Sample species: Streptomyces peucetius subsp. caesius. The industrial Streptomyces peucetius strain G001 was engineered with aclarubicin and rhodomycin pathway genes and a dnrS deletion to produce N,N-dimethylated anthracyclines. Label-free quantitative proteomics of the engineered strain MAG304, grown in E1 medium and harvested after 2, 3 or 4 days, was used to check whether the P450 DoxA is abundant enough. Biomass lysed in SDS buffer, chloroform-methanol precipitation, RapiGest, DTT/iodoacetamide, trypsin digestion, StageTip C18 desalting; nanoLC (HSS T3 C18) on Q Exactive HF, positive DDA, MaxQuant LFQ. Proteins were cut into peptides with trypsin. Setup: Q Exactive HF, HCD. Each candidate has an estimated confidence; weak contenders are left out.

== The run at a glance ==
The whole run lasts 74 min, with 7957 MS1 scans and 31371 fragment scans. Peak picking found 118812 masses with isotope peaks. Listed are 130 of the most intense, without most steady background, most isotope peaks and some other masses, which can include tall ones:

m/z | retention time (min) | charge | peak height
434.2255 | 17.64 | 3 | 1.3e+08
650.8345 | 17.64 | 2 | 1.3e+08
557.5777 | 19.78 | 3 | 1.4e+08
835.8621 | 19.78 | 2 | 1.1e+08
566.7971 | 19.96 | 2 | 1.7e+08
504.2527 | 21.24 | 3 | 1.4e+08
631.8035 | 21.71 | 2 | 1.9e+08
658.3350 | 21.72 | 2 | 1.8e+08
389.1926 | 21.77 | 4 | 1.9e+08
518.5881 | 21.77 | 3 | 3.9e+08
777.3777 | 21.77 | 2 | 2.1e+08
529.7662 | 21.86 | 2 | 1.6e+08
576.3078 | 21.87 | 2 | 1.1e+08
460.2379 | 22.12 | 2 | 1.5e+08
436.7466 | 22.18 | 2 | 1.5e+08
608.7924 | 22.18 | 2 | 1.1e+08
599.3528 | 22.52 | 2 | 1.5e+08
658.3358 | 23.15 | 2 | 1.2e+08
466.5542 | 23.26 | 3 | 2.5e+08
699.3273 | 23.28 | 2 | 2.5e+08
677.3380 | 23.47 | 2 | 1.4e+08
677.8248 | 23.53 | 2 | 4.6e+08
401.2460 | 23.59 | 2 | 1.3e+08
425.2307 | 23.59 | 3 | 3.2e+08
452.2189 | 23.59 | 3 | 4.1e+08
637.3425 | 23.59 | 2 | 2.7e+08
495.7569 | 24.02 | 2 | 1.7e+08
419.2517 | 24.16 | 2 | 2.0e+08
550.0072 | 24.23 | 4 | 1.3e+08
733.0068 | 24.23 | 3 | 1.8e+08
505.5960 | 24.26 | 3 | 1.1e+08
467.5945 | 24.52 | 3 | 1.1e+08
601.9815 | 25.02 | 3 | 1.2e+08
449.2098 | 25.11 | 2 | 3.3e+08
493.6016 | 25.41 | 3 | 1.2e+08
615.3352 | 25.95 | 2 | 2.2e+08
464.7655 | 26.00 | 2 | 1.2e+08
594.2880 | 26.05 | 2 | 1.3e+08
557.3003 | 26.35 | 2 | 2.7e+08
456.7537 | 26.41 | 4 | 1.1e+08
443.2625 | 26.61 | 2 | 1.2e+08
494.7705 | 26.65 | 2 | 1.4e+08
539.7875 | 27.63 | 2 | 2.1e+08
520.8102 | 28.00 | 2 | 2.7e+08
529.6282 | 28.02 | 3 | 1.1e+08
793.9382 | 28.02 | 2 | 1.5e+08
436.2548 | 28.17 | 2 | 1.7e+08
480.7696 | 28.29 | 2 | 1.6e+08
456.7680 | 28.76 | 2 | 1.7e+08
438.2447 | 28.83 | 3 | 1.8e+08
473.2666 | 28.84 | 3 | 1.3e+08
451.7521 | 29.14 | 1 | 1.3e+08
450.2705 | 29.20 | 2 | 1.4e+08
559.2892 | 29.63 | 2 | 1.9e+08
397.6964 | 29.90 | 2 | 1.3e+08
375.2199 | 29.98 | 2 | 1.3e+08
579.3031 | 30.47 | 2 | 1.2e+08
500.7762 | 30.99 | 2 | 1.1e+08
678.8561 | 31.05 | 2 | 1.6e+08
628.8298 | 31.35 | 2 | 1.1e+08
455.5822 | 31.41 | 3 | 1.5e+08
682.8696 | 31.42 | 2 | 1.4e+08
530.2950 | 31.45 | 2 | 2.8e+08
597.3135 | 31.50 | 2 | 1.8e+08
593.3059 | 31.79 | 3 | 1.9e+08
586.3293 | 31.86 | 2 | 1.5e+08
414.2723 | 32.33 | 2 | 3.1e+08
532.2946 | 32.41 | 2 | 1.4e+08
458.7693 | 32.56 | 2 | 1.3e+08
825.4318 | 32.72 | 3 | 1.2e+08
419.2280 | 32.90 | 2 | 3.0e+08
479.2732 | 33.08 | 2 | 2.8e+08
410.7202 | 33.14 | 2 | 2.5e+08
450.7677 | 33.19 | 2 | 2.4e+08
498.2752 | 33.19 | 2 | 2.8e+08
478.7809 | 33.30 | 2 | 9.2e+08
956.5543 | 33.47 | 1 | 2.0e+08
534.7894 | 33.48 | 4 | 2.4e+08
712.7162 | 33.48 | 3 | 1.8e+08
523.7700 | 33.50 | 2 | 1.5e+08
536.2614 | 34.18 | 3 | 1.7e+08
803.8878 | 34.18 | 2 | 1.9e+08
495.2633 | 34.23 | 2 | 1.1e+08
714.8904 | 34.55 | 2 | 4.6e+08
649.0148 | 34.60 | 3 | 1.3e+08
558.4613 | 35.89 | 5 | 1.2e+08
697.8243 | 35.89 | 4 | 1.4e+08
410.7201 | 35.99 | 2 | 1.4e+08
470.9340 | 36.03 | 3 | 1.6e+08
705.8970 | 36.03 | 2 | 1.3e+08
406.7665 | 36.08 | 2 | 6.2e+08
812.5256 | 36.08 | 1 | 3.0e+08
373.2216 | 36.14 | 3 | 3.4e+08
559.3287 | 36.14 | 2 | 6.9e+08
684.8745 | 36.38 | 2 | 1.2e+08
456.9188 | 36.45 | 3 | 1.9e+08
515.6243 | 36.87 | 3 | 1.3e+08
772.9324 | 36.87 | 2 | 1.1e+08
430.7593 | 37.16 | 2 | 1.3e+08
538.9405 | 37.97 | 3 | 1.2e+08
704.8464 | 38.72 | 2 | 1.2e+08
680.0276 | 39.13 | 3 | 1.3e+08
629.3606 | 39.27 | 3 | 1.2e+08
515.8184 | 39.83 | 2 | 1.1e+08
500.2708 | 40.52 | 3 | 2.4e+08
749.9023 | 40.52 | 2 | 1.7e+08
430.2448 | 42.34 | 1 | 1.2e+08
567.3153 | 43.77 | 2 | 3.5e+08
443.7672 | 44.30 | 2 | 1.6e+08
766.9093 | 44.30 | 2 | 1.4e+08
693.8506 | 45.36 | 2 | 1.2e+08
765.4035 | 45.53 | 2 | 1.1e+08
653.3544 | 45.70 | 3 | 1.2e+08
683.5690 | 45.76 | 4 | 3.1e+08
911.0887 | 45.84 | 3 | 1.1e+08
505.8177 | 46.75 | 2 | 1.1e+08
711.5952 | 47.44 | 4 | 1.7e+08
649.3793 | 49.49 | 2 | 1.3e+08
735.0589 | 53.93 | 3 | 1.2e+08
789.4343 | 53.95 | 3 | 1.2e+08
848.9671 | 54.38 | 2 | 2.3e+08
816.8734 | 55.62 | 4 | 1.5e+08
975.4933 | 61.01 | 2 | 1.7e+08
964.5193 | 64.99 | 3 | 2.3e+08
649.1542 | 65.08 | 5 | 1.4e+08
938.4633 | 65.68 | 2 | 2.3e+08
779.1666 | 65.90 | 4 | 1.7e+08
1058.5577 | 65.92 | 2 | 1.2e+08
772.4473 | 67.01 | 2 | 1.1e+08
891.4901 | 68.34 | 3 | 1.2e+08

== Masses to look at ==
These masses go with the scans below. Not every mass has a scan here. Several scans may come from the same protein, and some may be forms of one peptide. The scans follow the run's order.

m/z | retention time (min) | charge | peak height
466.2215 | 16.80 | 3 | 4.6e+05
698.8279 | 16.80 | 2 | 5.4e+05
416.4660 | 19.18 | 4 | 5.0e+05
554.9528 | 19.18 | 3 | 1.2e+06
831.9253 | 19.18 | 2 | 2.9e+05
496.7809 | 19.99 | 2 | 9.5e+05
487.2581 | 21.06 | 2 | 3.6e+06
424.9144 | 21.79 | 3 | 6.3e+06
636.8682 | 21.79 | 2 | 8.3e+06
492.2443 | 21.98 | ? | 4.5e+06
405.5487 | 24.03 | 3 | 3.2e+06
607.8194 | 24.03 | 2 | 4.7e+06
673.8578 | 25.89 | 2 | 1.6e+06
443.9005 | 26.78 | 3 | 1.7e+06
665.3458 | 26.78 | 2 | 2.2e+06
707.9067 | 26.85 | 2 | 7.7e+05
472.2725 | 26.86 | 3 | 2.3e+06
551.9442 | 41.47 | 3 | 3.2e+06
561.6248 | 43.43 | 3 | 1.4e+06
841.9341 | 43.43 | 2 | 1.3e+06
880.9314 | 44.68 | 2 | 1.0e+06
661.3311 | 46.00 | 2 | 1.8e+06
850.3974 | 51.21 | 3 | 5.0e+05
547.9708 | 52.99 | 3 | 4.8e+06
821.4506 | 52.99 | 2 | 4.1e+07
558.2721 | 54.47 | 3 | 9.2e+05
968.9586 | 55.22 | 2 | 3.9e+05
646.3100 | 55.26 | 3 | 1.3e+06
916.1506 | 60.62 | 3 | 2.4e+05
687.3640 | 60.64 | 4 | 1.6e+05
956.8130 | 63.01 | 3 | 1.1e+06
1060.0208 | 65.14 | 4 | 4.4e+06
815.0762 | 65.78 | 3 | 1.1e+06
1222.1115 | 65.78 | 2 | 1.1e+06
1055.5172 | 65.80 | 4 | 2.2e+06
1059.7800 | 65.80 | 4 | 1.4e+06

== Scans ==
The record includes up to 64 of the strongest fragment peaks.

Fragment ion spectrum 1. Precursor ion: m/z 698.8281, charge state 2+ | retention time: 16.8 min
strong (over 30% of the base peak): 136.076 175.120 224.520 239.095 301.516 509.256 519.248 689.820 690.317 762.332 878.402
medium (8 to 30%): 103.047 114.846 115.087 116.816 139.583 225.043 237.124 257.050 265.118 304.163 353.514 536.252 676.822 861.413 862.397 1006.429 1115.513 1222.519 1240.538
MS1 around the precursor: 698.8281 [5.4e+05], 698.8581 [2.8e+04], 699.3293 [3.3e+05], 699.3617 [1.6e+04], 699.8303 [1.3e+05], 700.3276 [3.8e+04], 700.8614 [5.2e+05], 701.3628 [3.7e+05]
Candidate: YTDRVNEQSER
Confidence in the match: 99%
Fragment ions:
175.120 y1
509.256 y8^2
690.317 prec-NH3^2
136.076 immonium Y
689.820 prec-H2O^2
519.248 y4
762.332 y6
878.402 b7
861.413 y7
1222.519 b10
237.124 a2
1115.513 y9-NH3
536.252 b4
304.163 y2
265.118 b2

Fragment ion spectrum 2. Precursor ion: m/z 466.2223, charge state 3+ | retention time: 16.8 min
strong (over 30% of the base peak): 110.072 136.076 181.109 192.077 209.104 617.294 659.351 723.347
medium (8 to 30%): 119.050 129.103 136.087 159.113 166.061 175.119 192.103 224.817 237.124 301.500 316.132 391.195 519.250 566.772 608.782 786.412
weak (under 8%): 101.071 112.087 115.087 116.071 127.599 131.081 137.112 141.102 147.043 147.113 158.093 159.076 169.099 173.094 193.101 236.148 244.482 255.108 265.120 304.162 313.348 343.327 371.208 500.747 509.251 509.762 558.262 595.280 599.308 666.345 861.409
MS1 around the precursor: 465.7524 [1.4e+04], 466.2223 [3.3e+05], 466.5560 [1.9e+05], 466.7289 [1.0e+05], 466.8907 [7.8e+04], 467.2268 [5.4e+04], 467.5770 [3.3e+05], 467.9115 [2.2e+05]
Same neutral mass as scan 1, at another charge and at about the same time. Shared peaks include that scan's b2, y1, y2, y4 and y7.
Candidate: YTDRVNEQSER
Confidence in the match: 99%
Fragment ions:
136.076 immonium Y
617.294 y10^2
175.119 y1
566.772 y9^2
391.195 y3
519.250 y4
237.124 a2
608.782 y10-NH3^2
500.747 y8-NH3^2
861.409 y7
558.262 y9-NH3^2
304.162 y2
265.120 b2
158.093 y1-NH3
101.071 immonium Q
112.087 immonium R-NH3

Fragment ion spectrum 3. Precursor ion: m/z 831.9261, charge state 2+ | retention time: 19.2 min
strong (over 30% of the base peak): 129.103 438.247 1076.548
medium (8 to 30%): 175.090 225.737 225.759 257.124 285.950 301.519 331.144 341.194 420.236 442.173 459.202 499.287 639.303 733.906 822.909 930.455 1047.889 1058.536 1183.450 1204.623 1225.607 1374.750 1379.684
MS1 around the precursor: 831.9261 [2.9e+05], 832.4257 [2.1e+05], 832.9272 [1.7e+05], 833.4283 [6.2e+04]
Candidate: MAQGAKPGEGGQLPGHK
Confidence in the match: 90%
Fragment ions:
1076.548 y11
438.247 y4
129.103 y1-H2O
1225.607 b13
822.909 prec-H2O^2
331.144 b3
257.124 int AQG
420.236 y4-H2O
459.202 b5
442.173 b5-NH3
1058.536 y11-H2O
175.090 a2
1379.684 b15
341.194 y3

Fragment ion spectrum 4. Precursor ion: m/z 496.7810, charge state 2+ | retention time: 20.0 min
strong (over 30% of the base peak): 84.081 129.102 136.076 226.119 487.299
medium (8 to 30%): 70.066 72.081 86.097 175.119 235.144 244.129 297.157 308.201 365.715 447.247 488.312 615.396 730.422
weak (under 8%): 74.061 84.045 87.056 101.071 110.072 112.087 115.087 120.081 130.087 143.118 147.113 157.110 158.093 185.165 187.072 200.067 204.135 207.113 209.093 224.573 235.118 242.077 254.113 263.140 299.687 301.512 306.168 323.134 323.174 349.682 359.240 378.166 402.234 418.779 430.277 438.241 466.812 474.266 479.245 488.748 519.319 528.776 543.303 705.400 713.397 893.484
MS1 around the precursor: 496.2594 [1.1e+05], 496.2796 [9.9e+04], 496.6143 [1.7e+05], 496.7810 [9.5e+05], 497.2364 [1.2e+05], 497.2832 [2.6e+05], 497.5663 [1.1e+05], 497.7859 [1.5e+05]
Candidate: VYDKGALAR
Confidence in the match: 99%
Fragment ions:
136.076 immonium Y
84.081 immonium K-NH3
487.299 y5
72.081 immonium V
235.144 a2
730.422 y7
175.119 y1
615.396 y6
244.129 int DK
447.247 y8^2
86.097 immonium L/I
308.201 y6^2
365.715 y7^2
263.140 b2
158.093 y1-NH3
430.277 y4
893.484 y8
299.687 y6-NH3^2
112.087 immonium R-NH3
359.240 y3
438.241 y8-H2O^2
378.166 b3
713.397 y7-NH3
157.110 y1-H2O

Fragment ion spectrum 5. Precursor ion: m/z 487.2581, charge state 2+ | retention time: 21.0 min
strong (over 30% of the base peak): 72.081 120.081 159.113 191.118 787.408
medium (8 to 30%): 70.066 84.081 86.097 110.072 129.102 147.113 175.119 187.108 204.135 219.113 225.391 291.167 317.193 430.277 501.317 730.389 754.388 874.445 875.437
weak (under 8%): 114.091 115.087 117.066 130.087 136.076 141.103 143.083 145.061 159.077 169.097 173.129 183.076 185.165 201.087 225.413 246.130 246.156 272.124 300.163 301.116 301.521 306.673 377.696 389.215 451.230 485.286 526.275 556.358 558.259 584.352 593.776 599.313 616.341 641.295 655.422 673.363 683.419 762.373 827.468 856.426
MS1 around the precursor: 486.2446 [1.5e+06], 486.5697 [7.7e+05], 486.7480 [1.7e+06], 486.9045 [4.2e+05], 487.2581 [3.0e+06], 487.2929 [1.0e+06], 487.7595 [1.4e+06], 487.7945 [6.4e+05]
Candidate: VSGGGDALAAR
Confidence in the match: 99%
Fragment ions:
72.081 immonium V
159.113 a2
787.408 y9
86.097 immonium L/I
501.317 y5
874.445 y10
187.108 b2
175.119 y1
730.389 y8
430.277 y4
317.193 y3
673.363 y7
599.313 y6-NH3
117.066 int SG-CO
616.341 y6
145.061 int SG
300.163 y3-NH3
246.156 y2
169.097 b2-H2O
856.426 y10-H2O
301.116 int GGDA
115.087 int AA-CO
143.083 int AA

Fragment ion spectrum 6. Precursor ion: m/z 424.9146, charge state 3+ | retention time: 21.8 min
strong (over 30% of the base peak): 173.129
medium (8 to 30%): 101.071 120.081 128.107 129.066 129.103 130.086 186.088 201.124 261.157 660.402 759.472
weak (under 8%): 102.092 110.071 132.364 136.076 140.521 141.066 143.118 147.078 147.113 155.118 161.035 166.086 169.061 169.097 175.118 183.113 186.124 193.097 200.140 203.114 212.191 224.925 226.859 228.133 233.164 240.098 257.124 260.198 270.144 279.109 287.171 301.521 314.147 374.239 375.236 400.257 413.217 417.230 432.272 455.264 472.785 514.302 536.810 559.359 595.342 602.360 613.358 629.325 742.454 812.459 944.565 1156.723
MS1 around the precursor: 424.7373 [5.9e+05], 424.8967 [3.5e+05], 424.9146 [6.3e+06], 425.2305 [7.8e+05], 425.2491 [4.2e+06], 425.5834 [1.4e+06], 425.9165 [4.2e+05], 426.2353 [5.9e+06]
Candidate: TVGAGQVTK[Carbamidomethyl]INK
Confidence in the match: 90%
Fragment ions:
173.129 a2
101.071 immonium Q
186.088 int GQ
660.402 y5
129.103 y1-H2O
129.066 int GA
759.472 y6
201.124 b2
261.157 y2
130.086 y1-NH3
147.113 y1
559.359 y4
374.239 y3
183.113 b2-H2O
472.785 y8^2
314.147 int GAGQ
400.257 int TK[Carbamidomethyl]I
944.565 y8
287.171 int TK[Carbamidomethyl]
514.302 int QVTK[Carbamidomethyl]
536.810 y10^2
742.454 y6-NH3
228.133 int QV
257.124 int AGQ
200.140 int QV-CO

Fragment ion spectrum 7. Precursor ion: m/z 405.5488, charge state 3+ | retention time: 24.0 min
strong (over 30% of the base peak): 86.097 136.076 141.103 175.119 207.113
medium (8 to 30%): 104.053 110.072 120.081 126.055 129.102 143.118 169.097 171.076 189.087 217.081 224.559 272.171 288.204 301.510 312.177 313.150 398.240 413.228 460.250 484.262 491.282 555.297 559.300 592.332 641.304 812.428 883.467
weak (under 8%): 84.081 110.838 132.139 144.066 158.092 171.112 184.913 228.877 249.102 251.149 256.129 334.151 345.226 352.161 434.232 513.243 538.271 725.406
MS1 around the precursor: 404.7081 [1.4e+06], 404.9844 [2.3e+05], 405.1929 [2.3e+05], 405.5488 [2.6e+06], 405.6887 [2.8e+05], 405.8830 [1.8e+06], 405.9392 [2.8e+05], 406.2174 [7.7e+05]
Candidate: AYPASGIAATHR
Confidence in the match: 99%
Fragment ions:
136.076 immonium Y
207.113 y3^2
175.119 y1
86.097 immonium L/I
141.103 int PA-CO
555.297 y5
812.428 y8
484.262 y4
169.097 int PA
883.467 y9
110.072 immonium H
413.228 y3
313.150 int PASG
312.177 y2
143.118 int GI-CO
256.129 int PAS
158.092 y1-NH3
725.406 y7
538.271 y5-NH3
171.112 int GI

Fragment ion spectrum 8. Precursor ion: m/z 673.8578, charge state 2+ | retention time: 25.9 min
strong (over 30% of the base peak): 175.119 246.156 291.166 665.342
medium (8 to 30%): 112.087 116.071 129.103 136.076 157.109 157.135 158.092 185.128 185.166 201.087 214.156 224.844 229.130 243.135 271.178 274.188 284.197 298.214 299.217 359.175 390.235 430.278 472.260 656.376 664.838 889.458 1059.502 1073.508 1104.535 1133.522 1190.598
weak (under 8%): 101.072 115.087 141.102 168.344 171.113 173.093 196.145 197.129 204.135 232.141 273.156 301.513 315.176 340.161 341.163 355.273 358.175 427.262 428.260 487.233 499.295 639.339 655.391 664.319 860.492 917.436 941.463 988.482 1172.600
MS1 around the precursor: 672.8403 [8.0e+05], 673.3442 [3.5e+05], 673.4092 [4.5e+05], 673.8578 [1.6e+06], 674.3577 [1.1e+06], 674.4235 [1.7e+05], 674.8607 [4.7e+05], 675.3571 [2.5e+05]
Candidate: RSNEITSEAALR
Confidence in the match: 99%
Fragment ions:
175.119 y1
665.342 prec-NH3^2
158.092 y1-NH3
1059.502 b10
664.838 prec-H2O^2
430.278 y4
112.087 immonium R-NH3
271.178 y2-NH3
1190.598 y11
157.109 y1-H2O
917.436 b8
341.163 b3-NH3
1172.600 b11
988.482 b9
487.233 b4
860.492 y8

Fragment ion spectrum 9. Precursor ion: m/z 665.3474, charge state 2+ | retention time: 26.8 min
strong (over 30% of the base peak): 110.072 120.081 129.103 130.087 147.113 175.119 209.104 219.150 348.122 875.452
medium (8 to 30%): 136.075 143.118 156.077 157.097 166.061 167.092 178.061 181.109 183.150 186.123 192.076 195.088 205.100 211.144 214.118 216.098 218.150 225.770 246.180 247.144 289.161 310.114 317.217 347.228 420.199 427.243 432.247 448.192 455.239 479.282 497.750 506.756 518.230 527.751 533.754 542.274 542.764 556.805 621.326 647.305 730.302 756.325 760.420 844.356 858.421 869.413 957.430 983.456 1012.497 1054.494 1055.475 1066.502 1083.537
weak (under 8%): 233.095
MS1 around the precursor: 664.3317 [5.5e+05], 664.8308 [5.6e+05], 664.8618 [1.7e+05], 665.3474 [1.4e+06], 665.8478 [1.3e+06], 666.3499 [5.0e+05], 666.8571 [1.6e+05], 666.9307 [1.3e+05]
Candidate: FVAHN[Deamidated]GEINTVK
Confidence in the match: 99%
Fragment ions:
129.103 y1-H2O
110.072 immonium H
219.150 a2
875.452 y8
147.113 y1
120.081 immonium F
209.104 int AH
130.087 y1-NH3
506.756 y9^2
181.109 int AH-CO
760.420 y7
247.144 b2
542.274 y10^2
310.114 int HN[Deamidated]G
427.243 a4
542.764 b10^2
1012.497 y9
1083.537 y10
533.754 b10-H2O^2
246.180 y2
497.750 y9-H2O^2
756.325 b7
1066.502 b10-H2O
869.413 b8
347.228 y3
983.456 b9
455.239 b4
858.421 y8-NH3
216.098 int NT

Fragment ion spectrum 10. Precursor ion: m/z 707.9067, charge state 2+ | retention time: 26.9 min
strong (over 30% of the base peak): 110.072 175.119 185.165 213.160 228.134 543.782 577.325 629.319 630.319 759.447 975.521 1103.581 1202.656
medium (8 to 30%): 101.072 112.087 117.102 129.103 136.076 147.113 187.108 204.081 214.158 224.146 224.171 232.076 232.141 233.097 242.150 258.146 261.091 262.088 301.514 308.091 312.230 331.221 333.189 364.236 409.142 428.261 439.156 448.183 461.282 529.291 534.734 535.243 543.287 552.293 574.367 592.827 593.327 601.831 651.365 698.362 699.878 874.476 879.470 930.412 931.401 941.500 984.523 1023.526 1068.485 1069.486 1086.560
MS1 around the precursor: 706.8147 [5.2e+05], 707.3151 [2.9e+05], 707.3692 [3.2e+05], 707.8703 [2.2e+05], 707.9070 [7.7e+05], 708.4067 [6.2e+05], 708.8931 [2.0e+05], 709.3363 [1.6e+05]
Candidate: IVVQTDGQLKTGR
Confidence in the match: 99%
Fragment ions:
213.160 b2
185.165 a2
975.521 y9
175.119 y1
759.447 y7
1202.656 y11
1103.581 y10
543.782 y10-NH3^2
228.134 int VQ
874.476 y8
601.831 y11^2
333.189 y3
461.282 y4
232.141 y2
1086.560 y10-NH3
543.287 y10-H2O^2
552.293 y10^2
593.327 y11-H2O^2 13C
101.072 immonium Q
574.367 y5
242.150 int QL
651.365 y12^2
592.827 y11-H2O^2
112.087 immonium R-NH3
312.230 b3

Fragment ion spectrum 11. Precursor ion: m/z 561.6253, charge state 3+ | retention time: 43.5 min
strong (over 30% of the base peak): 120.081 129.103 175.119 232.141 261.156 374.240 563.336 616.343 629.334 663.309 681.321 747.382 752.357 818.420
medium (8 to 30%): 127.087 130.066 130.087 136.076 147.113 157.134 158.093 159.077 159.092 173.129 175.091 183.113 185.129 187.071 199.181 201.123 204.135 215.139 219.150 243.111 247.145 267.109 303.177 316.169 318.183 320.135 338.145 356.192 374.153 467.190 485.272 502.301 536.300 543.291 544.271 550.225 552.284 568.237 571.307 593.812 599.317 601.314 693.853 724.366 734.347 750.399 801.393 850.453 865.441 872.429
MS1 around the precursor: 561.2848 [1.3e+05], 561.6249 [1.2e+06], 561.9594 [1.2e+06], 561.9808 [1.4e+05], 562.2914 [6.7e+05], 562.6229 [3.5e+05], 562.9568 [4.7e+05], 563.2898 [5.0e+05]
Candidate: EAHETLAIAMNQLGGK
Confidence in the match: 99%
Fragment ions:
752.357 b7
818.420 y8
616.343 y6
261.156 y3
747.382 y7
129.103 y1-H2O
374.240 y4
663.309 b6-H2O
681.321 b6
734.347 b7-H2O
157.134 int LA-CO
550.225 b5-H2O
568.237 b5
243.111 int NQ
338.145 b3
801.393 y8-NH3
865.441 b8
147.113 y1
185.129 int LA
204.135 y2
467.190 b4
485.272 y5-NH3
130.087 y1-NH3
502.301 y5
599.317 y6-NH3
724.366 a7
356.192 int NQL
215.139 int TL
267.109 int HE
320.135 b3-H2O
316.169 int IAM

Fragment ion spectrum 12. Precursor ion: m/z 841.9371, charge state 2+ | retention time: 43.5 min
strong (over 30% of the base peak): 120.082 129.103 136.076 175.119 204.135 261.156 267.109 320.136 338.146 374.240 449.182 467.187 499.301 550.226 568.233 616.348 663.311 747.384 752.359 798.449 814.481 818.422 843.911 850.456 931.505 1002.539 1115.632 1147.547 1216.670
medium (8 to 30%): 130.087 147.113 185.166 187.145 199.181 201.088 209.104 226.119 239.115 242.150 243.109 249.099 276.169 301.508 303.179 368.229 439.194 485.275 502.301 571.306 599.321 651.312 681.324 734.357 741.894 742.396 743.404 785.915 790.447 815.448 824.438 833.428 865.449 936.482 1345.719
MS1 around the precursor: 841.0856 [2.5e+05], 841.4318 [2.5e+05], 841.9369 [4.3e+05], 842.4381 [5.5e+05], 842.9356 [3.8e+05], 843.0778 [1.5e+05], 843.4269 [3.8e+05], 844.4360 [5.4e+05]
Same neutral mass as scan 11, at another charge and at about the same time. The peaks in common include scan 11's y1, y2, y3, y4, y5, y6, y7 and y8.
Candidate: EAHETLAIAMNQLGGK
Confidence in the match: 90%
Fragment ions:
338.146 b3
129.103 y1-H2O
818.422 y8
1002.539 y10
261.156 y3
320.136 b3-H2O
467.187 b4
267.109 int HE
752.359 b7
1216.670 y12
374.240 y4
550.226 b5-H2O
931.505 y9
1115.632 y11
616.348 y6
747.384 y7
568.233 b5
663.311 b6-H2O
204.135 y2
449.182 b4-H2O
1345.719 y13
147.113 y1
734.357 b7-H2O
742.396 y14^2 13C
201.088 b2
865.449 b8
242.150 int QL
833.428 prec-NH3^2
741.894 y14^2
249.099 int HE-H2O
239.115 int HE-CO
681.324 b6
209.104 int AH
243.109 int NQ
130.087 y1-NH3
936.482 b9
485.275 y5-NH3
502.301 y5
599.321 y6-NH3
439.194 a4

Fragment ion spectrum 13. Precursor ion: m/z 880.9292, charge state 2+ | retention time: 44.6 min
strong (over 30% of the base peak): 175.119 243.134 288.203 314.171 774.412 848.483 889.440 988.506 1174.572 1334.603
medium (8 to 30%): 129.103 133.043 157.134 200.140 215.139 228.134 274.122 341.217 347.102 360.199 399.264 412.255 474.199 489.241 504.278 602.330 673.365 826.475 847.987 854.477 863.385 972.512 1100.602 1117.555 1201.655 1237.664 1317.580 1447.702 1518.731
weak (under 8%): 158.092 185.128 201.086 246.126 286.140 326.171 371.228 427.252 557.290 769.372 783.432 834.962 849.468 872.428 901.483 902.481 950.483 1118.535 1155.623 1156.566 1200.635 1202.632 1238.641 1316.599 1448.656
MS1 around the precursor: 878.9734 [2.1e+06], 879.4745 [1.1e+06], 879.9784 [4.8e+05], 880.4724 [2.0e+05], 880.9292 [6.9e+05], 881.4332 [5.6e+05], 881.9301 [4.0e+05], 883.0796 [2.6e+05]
Candidate: IEAIC[Carbamidomethyl]GEVDTAIEGGAR
Confidence in the match: 99%
Fragment ions:
314.171 b3
243.134 b2
1334.603 y13
1174.572 y12
988.506 y10
889.440 y9
175.119 y1
774.412 y8
215.139 a2
360.199 y4
347.102 int C[Carbamidomethyl]GE
489.241 y5
157.134 int AI-CO
673.365 y7
1117.555 y11
602.330 y6
133.043 immonium C(cam)
399.264 a4
1317.580 y13-NH3
274.122 int IC[Carbamidomethyl]
1447.702 y14
1518.731 y15
474.199 int EAIC[Carbamidomethyl]
286.140 int GEV
201.086 int EA
185.128 int AI
158.092 y1-NH3
1156.566 y12-H2O
872.428 b8
427.252 b4
1316.599 y13-H2O
246.126 int IC[Carbamidomethyl]-CO

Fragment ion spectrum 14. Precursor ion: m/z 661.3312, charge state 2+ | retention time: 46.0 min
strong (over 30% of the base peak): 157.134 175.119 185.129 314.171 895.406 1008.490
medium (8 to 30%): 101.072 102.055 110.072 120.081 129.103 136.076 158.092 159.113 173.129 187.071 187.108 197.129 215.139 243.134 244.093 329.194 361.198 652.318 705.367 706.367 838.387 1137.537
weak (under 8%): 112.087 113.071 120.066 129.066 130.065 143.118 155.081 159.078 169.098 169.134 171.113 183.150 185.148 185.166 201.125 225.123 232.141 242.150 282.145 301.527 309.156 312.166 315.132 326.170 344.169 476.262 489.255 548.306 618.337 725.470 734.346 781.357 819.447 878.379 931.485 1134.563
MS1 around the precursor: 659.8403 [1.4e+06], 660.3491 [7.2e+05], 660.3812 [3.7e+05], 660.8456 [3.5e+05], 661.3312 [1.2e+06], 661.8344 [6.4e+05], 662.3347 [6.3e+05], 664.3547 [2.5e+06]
Candidate: ALEIGGEYQWR
Confidence in the match: 99%
Fragment ions:
185.129 b2
157.134 a2
895.406 y7
314.171 b3
175.119 y1
1008.490 y8
652.318 y4
215.139 int LE-CO
838.387 y6
361.198 y2
136.076 immonium Y
1137.537 y9
244.093 int GGE
102.055 immonium E
101.072 immonium Q
243.134 int LE
187.071 int GE
158.092 y1-NH3
489.255 y3
143.118 int IG-CO
171.113 int IG
112.087 immonium R-NH3
344.169 y2-NH3
781.357 y5
159.078 int GE-CO
878.379 y7-NH3
225.123 int LE-H2O

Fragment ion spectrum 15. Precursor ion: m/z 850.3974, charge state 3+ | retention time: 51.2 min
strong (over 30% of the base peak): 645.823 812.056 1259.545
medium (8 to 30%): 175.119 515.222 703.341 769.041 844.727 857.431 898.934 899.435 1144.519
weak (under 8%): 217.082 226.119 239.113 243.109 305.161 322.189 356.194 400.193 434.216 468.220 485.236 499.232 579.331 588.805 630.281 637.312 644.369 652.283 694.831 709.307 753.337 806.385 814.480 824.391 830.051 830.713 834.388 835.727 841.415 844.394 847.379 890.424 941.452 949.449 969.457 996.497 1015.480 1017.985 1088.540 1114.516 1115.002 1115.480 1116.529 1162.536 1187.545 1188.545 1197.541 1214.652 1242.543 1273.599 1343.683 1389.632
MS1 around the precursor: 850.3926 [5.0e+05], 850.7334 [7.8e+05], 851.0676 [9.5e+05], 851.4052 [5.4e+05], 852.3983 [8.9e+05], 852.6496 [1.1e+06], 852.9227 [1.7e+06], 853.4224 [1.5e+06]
Candidate: DEGGRHTPFFN[Deamidated]NYRPQFYFR
Confidence in the match: 99%
Fragment ions:
645.823 y9^2
1259.545 b11
812.056 y19^3
175.119 y1
857.431 y6
844.727 prec-NH3^3
703.341 y10^2
769.041 y18^3
1144.519 b10
899.435 y13^2 13C
898.934 y13^2
515.222 b5
844.394 prec-H2O^3
1017.985 y15^2
637.312 y9-NH3^2
1116.529 a10
996.497 y7-NH3
305.161 y2-NH3
630.281 b11^2
226.119 int PQ
753.337 b7
949.449 y14^2
400.193 int EGGR
499.232 b9^2
694.831 y10-NH3^2
652.283 b6
217.082 a2
588.805 y8^2
322.189 y2
1114.516 b18^2
468.220 y3-NH3
890.424 y13-NH3^2
434.216 int NYR
239.113 int HT
1273.599 y9-NH3

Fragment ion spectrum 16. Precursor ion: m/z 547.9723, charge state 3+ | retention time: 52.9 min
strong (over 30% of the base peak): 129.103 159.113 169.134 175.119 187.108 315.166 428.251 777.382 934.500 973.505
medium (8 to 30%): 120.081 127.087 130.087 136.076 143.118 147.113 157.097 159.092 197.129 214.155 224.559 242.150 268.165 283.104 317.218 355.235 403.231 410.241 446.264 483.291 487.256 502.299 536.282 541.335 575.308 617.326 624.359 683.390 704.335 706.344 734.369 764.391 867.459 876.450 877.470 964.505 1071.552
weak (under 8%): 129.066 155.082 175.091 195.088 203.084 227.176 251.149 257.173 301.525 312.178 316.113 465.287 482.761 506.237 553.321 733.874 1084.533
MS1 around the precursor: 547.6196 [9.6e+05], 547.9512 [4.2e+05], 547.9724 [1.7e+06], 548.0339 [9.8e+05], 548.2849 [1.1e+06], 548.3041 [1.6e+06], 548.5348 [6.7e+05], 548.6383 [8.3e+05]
Candidate: SVQLIQPVAMEEGLK
Confidence in the match: 90%
Fragment ions:
777.382 y7
159.113 y3^2
129.103 y1-H2O
315.166 b3
169.134 int PV-CO
428.251 b4
973.505 y9
187.108 b2
242.150 int QL
197.129 int PV
317.218 y3
706.344 y6
446.264 y4
575.308 y5
147.113 y1
355.235 int QLI
214.155 int QL-CO
541.335 b5
876.450 y8
483.291 int QLIQ
410.241 b4-H2O
130.087 y1-NH3
268.165 int PVA
487.256 y9^2
1084.533 y10-NH3
203.084 int AM
227.176 int LI
175.091 int AM-CO
316.113 int EEG

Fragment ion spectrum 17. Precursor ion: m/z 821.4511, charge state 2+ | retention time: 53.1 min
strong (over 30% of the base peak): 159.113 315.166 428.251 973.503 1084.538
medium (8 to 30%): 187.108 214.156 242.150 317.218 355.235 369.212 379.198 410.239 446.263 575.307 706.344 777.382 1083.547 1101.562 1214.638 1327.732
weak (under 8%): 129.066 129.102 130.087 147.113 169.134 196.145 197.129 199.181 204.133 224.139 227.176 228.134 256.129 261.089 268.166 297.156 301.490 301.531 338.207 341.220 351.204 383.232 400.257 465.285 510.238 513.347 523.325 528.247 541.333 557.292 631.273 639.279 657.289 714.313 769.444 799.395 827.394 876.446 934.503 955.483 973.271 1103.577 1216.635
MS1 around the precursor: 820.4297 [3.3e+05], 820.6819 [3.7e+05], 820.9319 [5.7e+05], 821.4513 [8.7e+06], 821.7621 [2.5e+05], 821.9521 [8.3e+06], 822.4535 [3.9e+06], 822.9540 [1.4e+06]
Same neutral mass as scan 16, in a different charge state and at about the same time. The peaks in common include that scan's y1, y3, y4, y5, y6, y7, y8 and y9.
Candidate: SVQLIQPVAMEEGLK
Confidence in the match: 99%
Fragment ions:
315.166 b3
973.503 y9
428.251 b4
1084.538 y10-NH3
159.113 a2
187.108 b2
242.150 int QL
1214.638 y11
1101.562 y10
777.382 y7
1083.547 y10-H2O
355.235 int QLI
214.156 int QL-CO
410.239 b4-H2O
1327.732 y12
706.344 y6
446.263 y4
575.307 y5
317.218 y3
197.129 int PV
169.134 int PV-CO
400.257 a4
228.134 int VQ
541.333 b5
129.102 y1-H2O
268.166 int PVA
876.446 y8
657.289 int PVAMEE
199.181 int LI-CO
523.325 b5-H2O
297.156 b3-H2O
528.247 int PVAME
955.483 y9-H2O
147.113 y1
130.087 y1-NH3
557.292 y5-H2O
227.176 int LI
261.089 int ME
341.220 int VQL

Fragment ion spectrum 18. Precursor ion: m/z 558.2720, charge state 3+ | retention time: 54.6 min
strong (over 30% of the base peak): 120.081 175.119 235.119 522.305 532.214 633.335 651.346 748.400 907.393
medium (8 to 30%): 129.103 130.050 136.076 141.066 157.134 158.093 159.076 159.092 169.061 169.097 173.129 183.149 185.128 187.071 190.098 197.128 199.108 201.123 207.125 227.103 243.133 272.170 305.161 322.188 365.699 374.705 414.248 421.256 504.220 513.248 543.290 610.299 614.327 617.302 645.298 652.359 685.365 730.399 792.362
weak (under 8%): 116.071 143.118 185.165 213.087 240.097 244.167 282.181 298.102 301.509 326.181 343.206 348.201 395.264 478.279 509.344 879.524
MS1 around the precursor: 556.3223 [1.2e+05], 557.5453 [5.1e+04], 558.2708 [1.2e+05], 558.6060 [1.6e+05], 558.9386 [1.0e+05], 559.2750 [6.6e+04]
Candidate: EGEPHLFDPETVFR
Confidence in the match: 99%
Fragment ions:
522.305 y4
175.119 y1
907.393 b8-H2O
120.081 immonium F
532.214 b5-H2O
748.400 y6
235.119 int PH
651.346 y5
633.335 y5-H2O
322.188 y2
645.298 b6-H2O
421.256 y3
610.299 int PHLFD
227.103 int EP
305.161 y2-NH3
173.129 int TV-CO
199.108 int EP-CO
187.071 b2
792.362 b7-H2O
207.125 int PH-CO
169.061 b2-H2O
158.093 y1-NH3
374.705 y6^2
365.699 y6-H2O^2
201.123 int TV
513.248 int HLFD
159.076 a2
298.102 b3-H2O
348.201 int PHL
213.087 int DP

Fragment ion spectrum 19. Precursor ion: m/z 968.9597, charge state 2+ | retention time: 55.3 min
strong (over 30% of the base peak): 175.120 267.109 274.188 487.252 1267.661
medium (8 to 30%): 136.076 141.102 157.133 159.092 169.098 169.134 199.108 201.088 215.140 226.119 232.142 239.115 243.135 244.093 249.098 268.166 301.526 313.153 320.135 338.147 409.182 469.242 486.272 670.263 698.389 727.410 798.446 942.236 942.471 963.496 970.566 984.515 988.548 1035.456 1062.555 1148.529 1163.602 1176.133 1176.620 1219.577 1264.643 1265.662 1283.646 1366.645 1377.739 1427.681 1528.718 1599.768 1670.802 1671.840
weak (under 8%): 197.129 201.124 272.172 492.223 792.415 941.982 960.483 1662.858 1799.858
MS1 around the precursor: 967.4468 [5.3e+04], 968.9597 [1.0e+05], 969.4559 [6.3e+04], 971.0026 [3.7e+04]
Candidate: HEAATC[Carbamidomethyl]PWWAAAVPDVR
Confidence in the match: 99%
Fragment ions:
274.188 y2
1267.661 y11
267.109 b2
175.120 y1
320.135 b3-H2O
1670.802 y15
486.272 y4
239.115 a2
338.147 b3
1427.681 y12
249.098 b2-H2O
159.092 immonium W
798.446 y8
268.166 int AVP
469.242 y4-NH3
1599.768 y14
670.263 b6
169.134 int VP-CO
1528.718 y13
201.088 int EA
409.182 b4
727.410 y7
984.515 y9
1799.858 y16
492.223 b5-H2O
197.129 int VP

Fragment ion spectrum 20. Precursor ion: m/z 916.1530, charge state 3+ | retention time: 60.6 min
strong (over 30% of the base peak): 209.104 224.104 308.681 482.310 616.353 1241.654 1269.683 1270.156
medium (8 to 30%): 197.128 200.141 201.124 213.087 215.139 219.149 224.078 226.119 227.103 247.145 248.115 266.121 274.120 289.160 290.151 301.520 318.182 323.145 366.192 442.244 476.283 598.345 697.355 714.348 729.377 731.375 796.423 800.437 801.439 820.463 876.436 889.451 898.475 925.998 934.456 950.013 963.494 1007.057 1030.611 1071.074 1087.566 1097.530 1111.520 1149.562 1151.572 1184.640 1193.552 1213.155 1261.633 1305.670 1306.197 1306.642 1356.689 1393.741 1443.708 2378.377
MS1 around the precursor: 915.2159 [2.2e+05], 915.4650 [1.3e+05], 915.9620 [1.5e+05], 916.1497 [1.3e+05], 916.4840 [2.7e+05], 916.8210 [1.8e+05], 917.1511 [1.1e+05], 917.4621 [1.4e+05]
Candidate: HAGGPWELGLAETQQTLLLN[Deamidated]GLRDR
Confidence in the match: 90%
Fragment ions:
308.681 y5^2
209.104 b2
1269.683 y23^2
616.353 y5
598.345 y5-H2O
248.115 b3-H2O
366.192 y6^2
323.145 b4
714.348 y6-NH3
266.121 b3
290.151 y2
731.375 y6
950.013 y17^2
1071.074 y19^2

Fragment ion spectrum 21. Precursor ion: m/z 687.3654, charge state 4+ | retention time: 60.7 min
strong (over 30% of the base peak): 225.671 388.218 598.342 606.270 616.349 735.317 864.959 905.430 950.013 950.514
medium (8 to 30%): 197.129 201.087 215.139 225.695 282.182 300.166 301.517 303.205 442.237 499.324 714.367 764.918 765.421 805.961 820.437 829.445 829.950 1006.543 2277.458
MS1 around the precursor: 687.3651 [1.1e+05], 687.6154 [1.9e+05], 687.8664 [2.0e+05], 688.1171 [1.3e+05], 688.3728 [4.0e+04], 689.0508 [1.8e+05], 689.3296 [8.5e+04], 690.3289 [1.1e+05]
Candidate: HAGGPWELGLAETQQTLLLN[Deamidated]GLRDR
Confidence in the match: 90%
Fragment ions:
735.317 b7
905.430 b9
864.959 y15^2
950.514 y17^2 13C
616.349 y5
598.342 y5-H2O
950.013 y17^2
606.270 b6
829.950 y14^2 13C
829.445 y14^2
1006.543 y18^2
197.129 int TL-H2O
820.437 y14-H2O^2
215.139 int TL
765.421 y13^2 13C
201.087 int AE
764.918 y13^2
300.166 y5-NH3^2
442.237 int N[Deamidated]GLR

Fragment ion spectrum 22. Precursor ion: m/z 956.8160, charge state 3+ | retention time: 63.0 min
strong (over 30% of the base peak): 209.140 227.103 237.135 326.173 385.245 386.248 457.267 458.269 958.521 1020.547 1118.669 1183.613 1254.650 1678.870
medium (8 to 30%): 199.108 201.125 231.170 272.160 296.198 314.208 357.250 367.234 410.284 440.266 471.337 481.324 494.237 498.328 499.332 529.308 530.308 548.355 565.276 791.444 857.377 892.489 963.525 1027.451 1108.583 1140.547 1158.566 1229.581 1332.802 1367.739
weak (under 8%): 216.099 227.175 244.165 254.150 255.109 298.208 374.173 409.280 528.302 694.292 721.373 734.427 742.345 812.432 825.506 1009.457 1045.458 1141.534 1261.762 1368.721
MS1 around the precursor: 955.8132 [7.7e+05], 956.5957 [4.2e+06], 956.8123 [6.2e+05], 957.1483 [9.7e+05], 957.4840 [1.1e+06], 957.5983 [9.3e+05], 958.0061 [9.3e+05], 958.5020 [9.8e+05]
Candidate: GADHLAEYSTIAGNTIAYGATGGELFLR
Confidence in the match: 99%
Fragment ions:
1020.547 y10
1254.650 y12
1183.613 y11
791.444 y7
892.489 y8
963.525 y9
857.377 b8
1229.581 b12
1027.451 b10-H2O
494.237 b5
1367.739 y13
1140.547 b11-H2O
565.276 b6
548.355 y4
742.345 b15-H2O^2
734.427 y6
1045.458 b10
216.099 a3

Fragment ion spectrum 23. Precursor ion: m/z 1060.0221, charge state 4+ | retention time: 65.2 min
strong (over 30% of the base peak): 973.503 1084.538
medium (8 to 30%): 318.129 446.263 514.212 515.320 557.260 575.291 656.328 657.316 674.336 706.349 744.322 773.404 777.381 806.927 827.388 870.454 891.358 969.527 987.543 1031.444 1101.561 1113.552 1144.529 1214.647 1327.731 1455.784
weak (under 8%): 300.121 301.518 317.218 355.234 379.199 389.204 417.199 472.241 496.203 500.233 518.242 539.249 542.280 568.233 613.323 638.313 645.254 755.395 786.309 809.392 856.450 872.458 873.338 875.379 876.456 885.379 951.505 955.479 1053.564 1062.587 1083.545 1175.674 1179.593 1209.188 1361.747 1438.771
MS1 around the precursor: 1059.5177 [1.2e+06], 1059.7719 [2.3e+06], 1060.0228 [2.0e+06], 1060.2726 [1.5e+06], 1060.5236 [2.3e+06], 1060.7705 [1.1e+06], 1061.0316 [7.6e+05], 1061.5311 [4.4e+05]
Candidate: TTDVTGVVTLPEGTEM[Oxidation]VMPGDNTTMSVQLIQPVAMEEGLK picked at isotope +2
Confidence in the match: 40%
Alternative assignments: TTDVTGVVTLPEGTEMVM[Oxidation]PGDNTTMSVQLIQPVAMEEGLK picked at isotope +2 (prob. 40%); TTDVTGVVTLPEGTEMVMPGDNTTM[Oxidation]SVQLIQPVAMEEGLK picked at isotope +2 (prob. 10%)
Fragment ions, taking the likeliest candidate:
973.503 y9
1084.538 y10-NH3
1101.561 y10
1214.647 y11
777.381 y7
674.336 b7
656.328 b7-H2O
1327.731 y12
969.527 b10-H2O
514.212 int PEGTE
706.349 y6
1455.784 y13
318.129 b3
557.260 b6-H2O
446.263 y4
773.404 b8
987.543 b10
755.395 b8-H2O
417.199 b4
856.450 b9-H2O
1083.545 y10-H2O
317.218 y3
500.233 b5-H2O
1179.593 y22^2
1438.771 y13-NH3
876.456 y8
355.234 int QLI
542.280 y10-H2O^2
300.121 b3-H2O
518.242 b5
389.204 a4

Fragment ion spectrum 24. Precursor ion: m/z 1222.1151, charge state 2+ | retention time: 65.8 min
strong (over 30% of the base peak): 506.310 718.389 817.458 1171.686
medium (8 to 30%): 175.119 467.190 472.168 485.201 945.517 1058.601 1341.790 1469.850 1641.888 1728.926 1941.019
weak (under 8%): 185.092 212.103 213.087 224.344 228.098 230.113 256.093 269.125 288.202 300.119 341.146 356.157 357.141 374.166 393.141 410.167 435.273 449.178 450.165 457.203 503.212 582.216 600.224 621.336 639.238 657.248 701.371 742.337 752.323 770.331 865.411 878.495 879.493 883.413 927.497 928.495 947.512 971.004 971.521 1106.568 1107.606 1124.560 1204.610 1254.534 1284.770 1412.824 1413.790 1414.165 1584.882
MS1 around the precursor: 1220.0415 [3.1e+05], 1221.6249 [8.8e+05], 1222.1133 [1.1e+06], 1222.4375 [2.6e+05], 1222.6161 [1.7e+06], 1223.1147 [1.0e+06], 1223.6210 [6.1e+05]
Candidate: GATGSEPDSGDGAGILLQVPDAFLR
Confidence in the match: 99%
Fragment ions:
718.389 y6
506.310 y4
1171.686 y10
817.458 y7
1058.601 y9
945.517 y8
1341.790 y12
1941.019 y19
1469.850 y14
175.119 y1
472.168 int PDSGD
485.201 b6-H2O
1728.926 y17
1641.888 y16
928.495 y8-NH3
1284.770 y11
288.202 y2
213.087 int PD
1584.882 y15
357.141 int PDSG
269.125 b4-H2O
435.273 y3
1412.824 y13
356.157 b5-H2O
503.212 b6
971.004 y19^2
185.092 int PD-CO
230.113 b3
1254.534 b15-H2O
212.103 b3-H2O
300.119 int PDS
374.166 b5
621.336 y5

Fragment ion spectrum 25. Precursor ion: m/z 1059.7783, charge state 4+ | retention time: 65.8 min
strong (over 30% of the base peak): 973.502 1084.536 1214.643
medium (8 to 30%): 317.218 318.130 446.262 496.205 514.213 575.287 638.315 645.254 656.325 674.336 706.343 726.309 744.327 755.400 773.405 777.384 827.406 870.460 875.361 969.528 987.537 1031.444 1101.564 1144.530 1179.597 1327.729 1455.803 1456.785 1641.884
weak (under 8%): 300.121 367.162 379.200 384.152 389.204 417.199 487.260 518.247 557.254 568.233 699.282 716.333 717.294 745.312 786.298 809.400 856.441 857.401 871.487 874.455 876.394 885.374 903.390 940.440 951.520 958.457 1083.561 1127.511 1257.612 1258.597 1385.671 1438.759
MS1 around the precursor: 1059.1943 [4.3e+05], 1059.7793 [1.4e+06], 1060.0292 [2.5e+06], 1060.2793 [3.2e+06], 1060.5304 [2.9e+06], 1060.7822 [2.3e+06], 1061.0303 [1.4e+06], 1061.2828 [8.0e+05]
Candidate: TTDVTGVVTLPEGTEM[Oxidation]VMPGDNTTMSVQLIQPVAMEEGLK picked at isotope +1
Confidence in the match: 40%
Alternative assignments: TTDVTGVVTLPEGTEMVM[Oxidation]PGDNTTMSVQLIQPVAMEEGLK picked at isotope +1 (prob. 40%); TTDVTGVVTLPEGTEMVMPGDNTTM[Oxidation]SVQLIQPVAMEEGLK picked at isotope +1 (prob. 5%)
Fragment ions, taking the likeliest candidate:
973.502 y9
1084.536 y10-NH3
1214.643 y11
1101.564 y10
674.336 b7
777.384 y7
656.325 b7-H2O
969.528 b10-H2O
1455.803 y13
514.213 int PEGTE
1327.729 y12
1179.597 y22^2
318.130 b3
987.537 b10
773.405 b8
706.343 y6
446.262 y4
1641.884 y15
755.400 b8-H2O
317.218 y3
1438.759 y13-NH3
557.254 b6-H2O
874.455 b9
856.441 b9-H2O
1083.561 y10-H2O
417.199 b4
487.260 y9^2
518.247 b5
389.204 a4
300.121 b3-H2O
384.152 int PGDN

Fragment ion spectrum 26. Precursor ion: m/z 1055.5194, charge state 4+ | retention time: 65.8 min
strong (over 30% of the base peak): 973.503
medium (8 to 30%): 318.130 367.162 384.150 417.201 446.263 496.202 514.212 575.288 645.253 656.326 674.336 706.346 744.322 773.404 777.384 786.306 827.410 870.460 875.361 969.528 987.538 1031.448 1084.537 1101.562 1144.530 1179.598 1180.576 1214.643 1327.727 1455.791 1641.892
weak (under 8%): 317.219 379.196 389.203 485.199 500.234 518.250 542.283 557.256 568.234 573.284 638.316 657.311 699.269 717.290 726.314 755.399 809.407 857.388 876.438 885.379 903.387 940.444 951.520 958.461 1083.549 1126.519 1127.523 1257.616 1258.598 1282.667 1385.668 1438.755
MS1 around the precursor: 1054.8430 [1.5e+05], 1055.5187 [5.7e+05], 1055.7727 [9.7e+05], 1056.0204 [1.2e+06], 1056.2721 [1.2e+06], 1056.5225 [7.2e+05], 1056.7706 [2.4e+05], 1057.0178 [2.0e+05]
Relative to scan 16, the neutral mass is about 2577.15 Da heavier. Recurring here: that scan's y3, y4, y6, y7 and y9.
Candidate: TTDVTGVVTLPEGTEMVMPGDNTTMSVQLIQPVAMEEGLK
Confidence in the match: 90%
Fragment ions:
973.503 y9
1101.562 y10
1084.537 y10-NH3
674.336 b7
1214.643 y11
777.384 y7
656.326 b7-H2O
514.212 int PEGTE
969.528 b10-H2O
706.346 y6
318.130 b3
987.538 b10
1327.727 y12
1455.791 y13
645.253 int PEGTEM
1179.598 y22^2
446.263 y4
773.404 b8
417.201 b4
1641.892 y15
384.150 int PGDN
317.219 y3
1083.549 y10-H2O
500.234 b5-H2O
1438.755 y13-NH3
755.399 b8-H2O
557.256 b6-H2O
389.203 a4
542.283 y10-H2O^2
518.250 b5
485.199 int PGDNT

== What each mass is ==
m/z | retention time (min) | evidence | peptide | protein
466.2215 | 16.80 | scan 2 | YTDRVNEQSER | gltB
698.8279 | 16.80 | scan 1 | YTDRVNEQSER | gltB
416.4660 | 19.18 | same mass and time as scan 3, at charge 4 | MAQGAKPGEGGQLPGHK | gltB
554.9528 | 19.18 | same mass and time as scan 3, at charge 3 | MAQGAKPGEGGQLPGHK | gltB
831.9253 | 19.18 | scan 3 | MAQGAKPGEGGQLPGHK | gltB
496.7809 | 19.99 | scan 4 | VYDKGALAR | -
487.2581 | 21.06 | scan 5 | VSGGGDALAAR | gltB
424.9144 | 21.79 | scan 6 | TVGAGQVTK[Carbamidomethyl]INK | tuf
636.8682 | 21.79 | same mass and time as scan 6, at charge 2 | TVGAGQVTK[Carbamidomethyl]INK | tuf
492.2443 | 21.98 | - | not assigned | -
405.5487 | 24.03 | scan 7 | AYPASGIAATHR | gltB
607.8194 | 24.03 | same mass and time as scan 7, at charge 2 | AYPASGIAATHR | gltB
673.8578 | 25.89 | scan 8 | RSNEITSEAALR | Oxidoreductase (A0ABY6IA00)
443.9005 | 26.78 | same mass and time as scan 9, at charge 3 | FVAHN[Deamidated]GEINTVK | gltB
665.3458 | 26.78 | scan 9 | FVAHN[Deamidated]GEINTVK | gltB
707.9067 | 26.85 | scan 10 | IVVQTDGQLKTGR | gltB
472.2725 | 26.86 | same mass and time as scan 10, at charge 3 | IVVQTDGQLKTGR | gltB
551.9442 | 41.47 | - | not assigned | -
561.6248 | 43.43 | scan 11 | EAHETLAIAMNQLGGK | gltB
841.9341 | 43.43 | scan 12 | EAHETLAIAMNQLGGK | gltB
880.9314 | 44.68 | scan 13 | IEAIC[Carbamidomethyl]GEVDTAIEGGAR | gltB
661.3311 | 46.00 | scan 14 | ALEIGGEYQWR | gltB
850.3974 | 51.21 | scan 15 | DEGGRHTPFFN[Deamidated]NYRPQFYFR | tuf
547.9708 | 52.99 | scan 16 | SVQLIQPVAMEEGLK | tuf
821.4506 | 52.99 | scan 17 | SVQLIQPVAMEEGLK | tuf
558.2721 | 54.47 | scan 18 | EGEPHLFDPETVFR | gltB
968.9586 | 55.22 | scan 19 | HEAATC[Carbamidomethyl]PWWAAAVPDVR | -
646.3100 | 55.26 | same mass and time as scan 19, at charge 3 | HEAATC[Carbamidomethyl]PWWAAAVPDVR | -
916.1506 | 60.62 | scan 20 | HAGGPWELGLAETQQTLLLN[Deamidated]GLRDR | gltB
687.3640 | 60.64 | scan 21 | HAGGPWELGLAETQQTLLLN[Deamidated]GLRDR | gltB
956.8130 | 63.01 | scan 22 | GADHLAEYSTIAGNTIAYGATGGELFLR | gltB
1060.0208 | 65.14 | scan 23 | TTDVTGVVTLPEGTEM[Oxidation]VMPGDNTTMSVQLIQPVAMEEGLK picked at isotope +2 (site uncertain) | tuf
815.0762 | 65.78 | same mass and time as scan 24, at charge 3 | GATGSEPDSGDGAGILLQVPDAFLR | gltB
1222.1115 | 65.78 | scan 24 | GATGSEPDSGDGAGILLQVPDAFLR | gltB
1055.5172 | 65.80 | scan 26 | TTDVTGVVTLPEGTEMVMPGDNTTMSVQLIQPVAMEEGLK | tuf
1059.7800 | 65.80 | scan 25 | TTDVTGVVTLPEGTEM[Oxidation]VMPGDNTTMSVQLIQPVAMEEGLK picked at isotope +1 (site uncertain) | tuf

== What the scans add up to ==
- Scans 1, 2, 3, 5, 7, 9, 10, 11, 12, 13, 14, 18, 20, 21, 22 and 24: 13 peptides of Glutamate synthase large subunit (gltB, A0ABY6I6H1). These scans cover residues 59-83, 244-255, 597-624, 788-810, 812-825, 841-851, 896-911, 958-974, 1066-1103 and 1345-1372 of its 1523 residues.
- Scans 6, 15, 16, 17, 23, 25 and 26: 4 peptides of Elongation factor Tu (tuf, A0ABY6ICY7). These scans cover residues 318-377 and 386-397 of its 397 residues.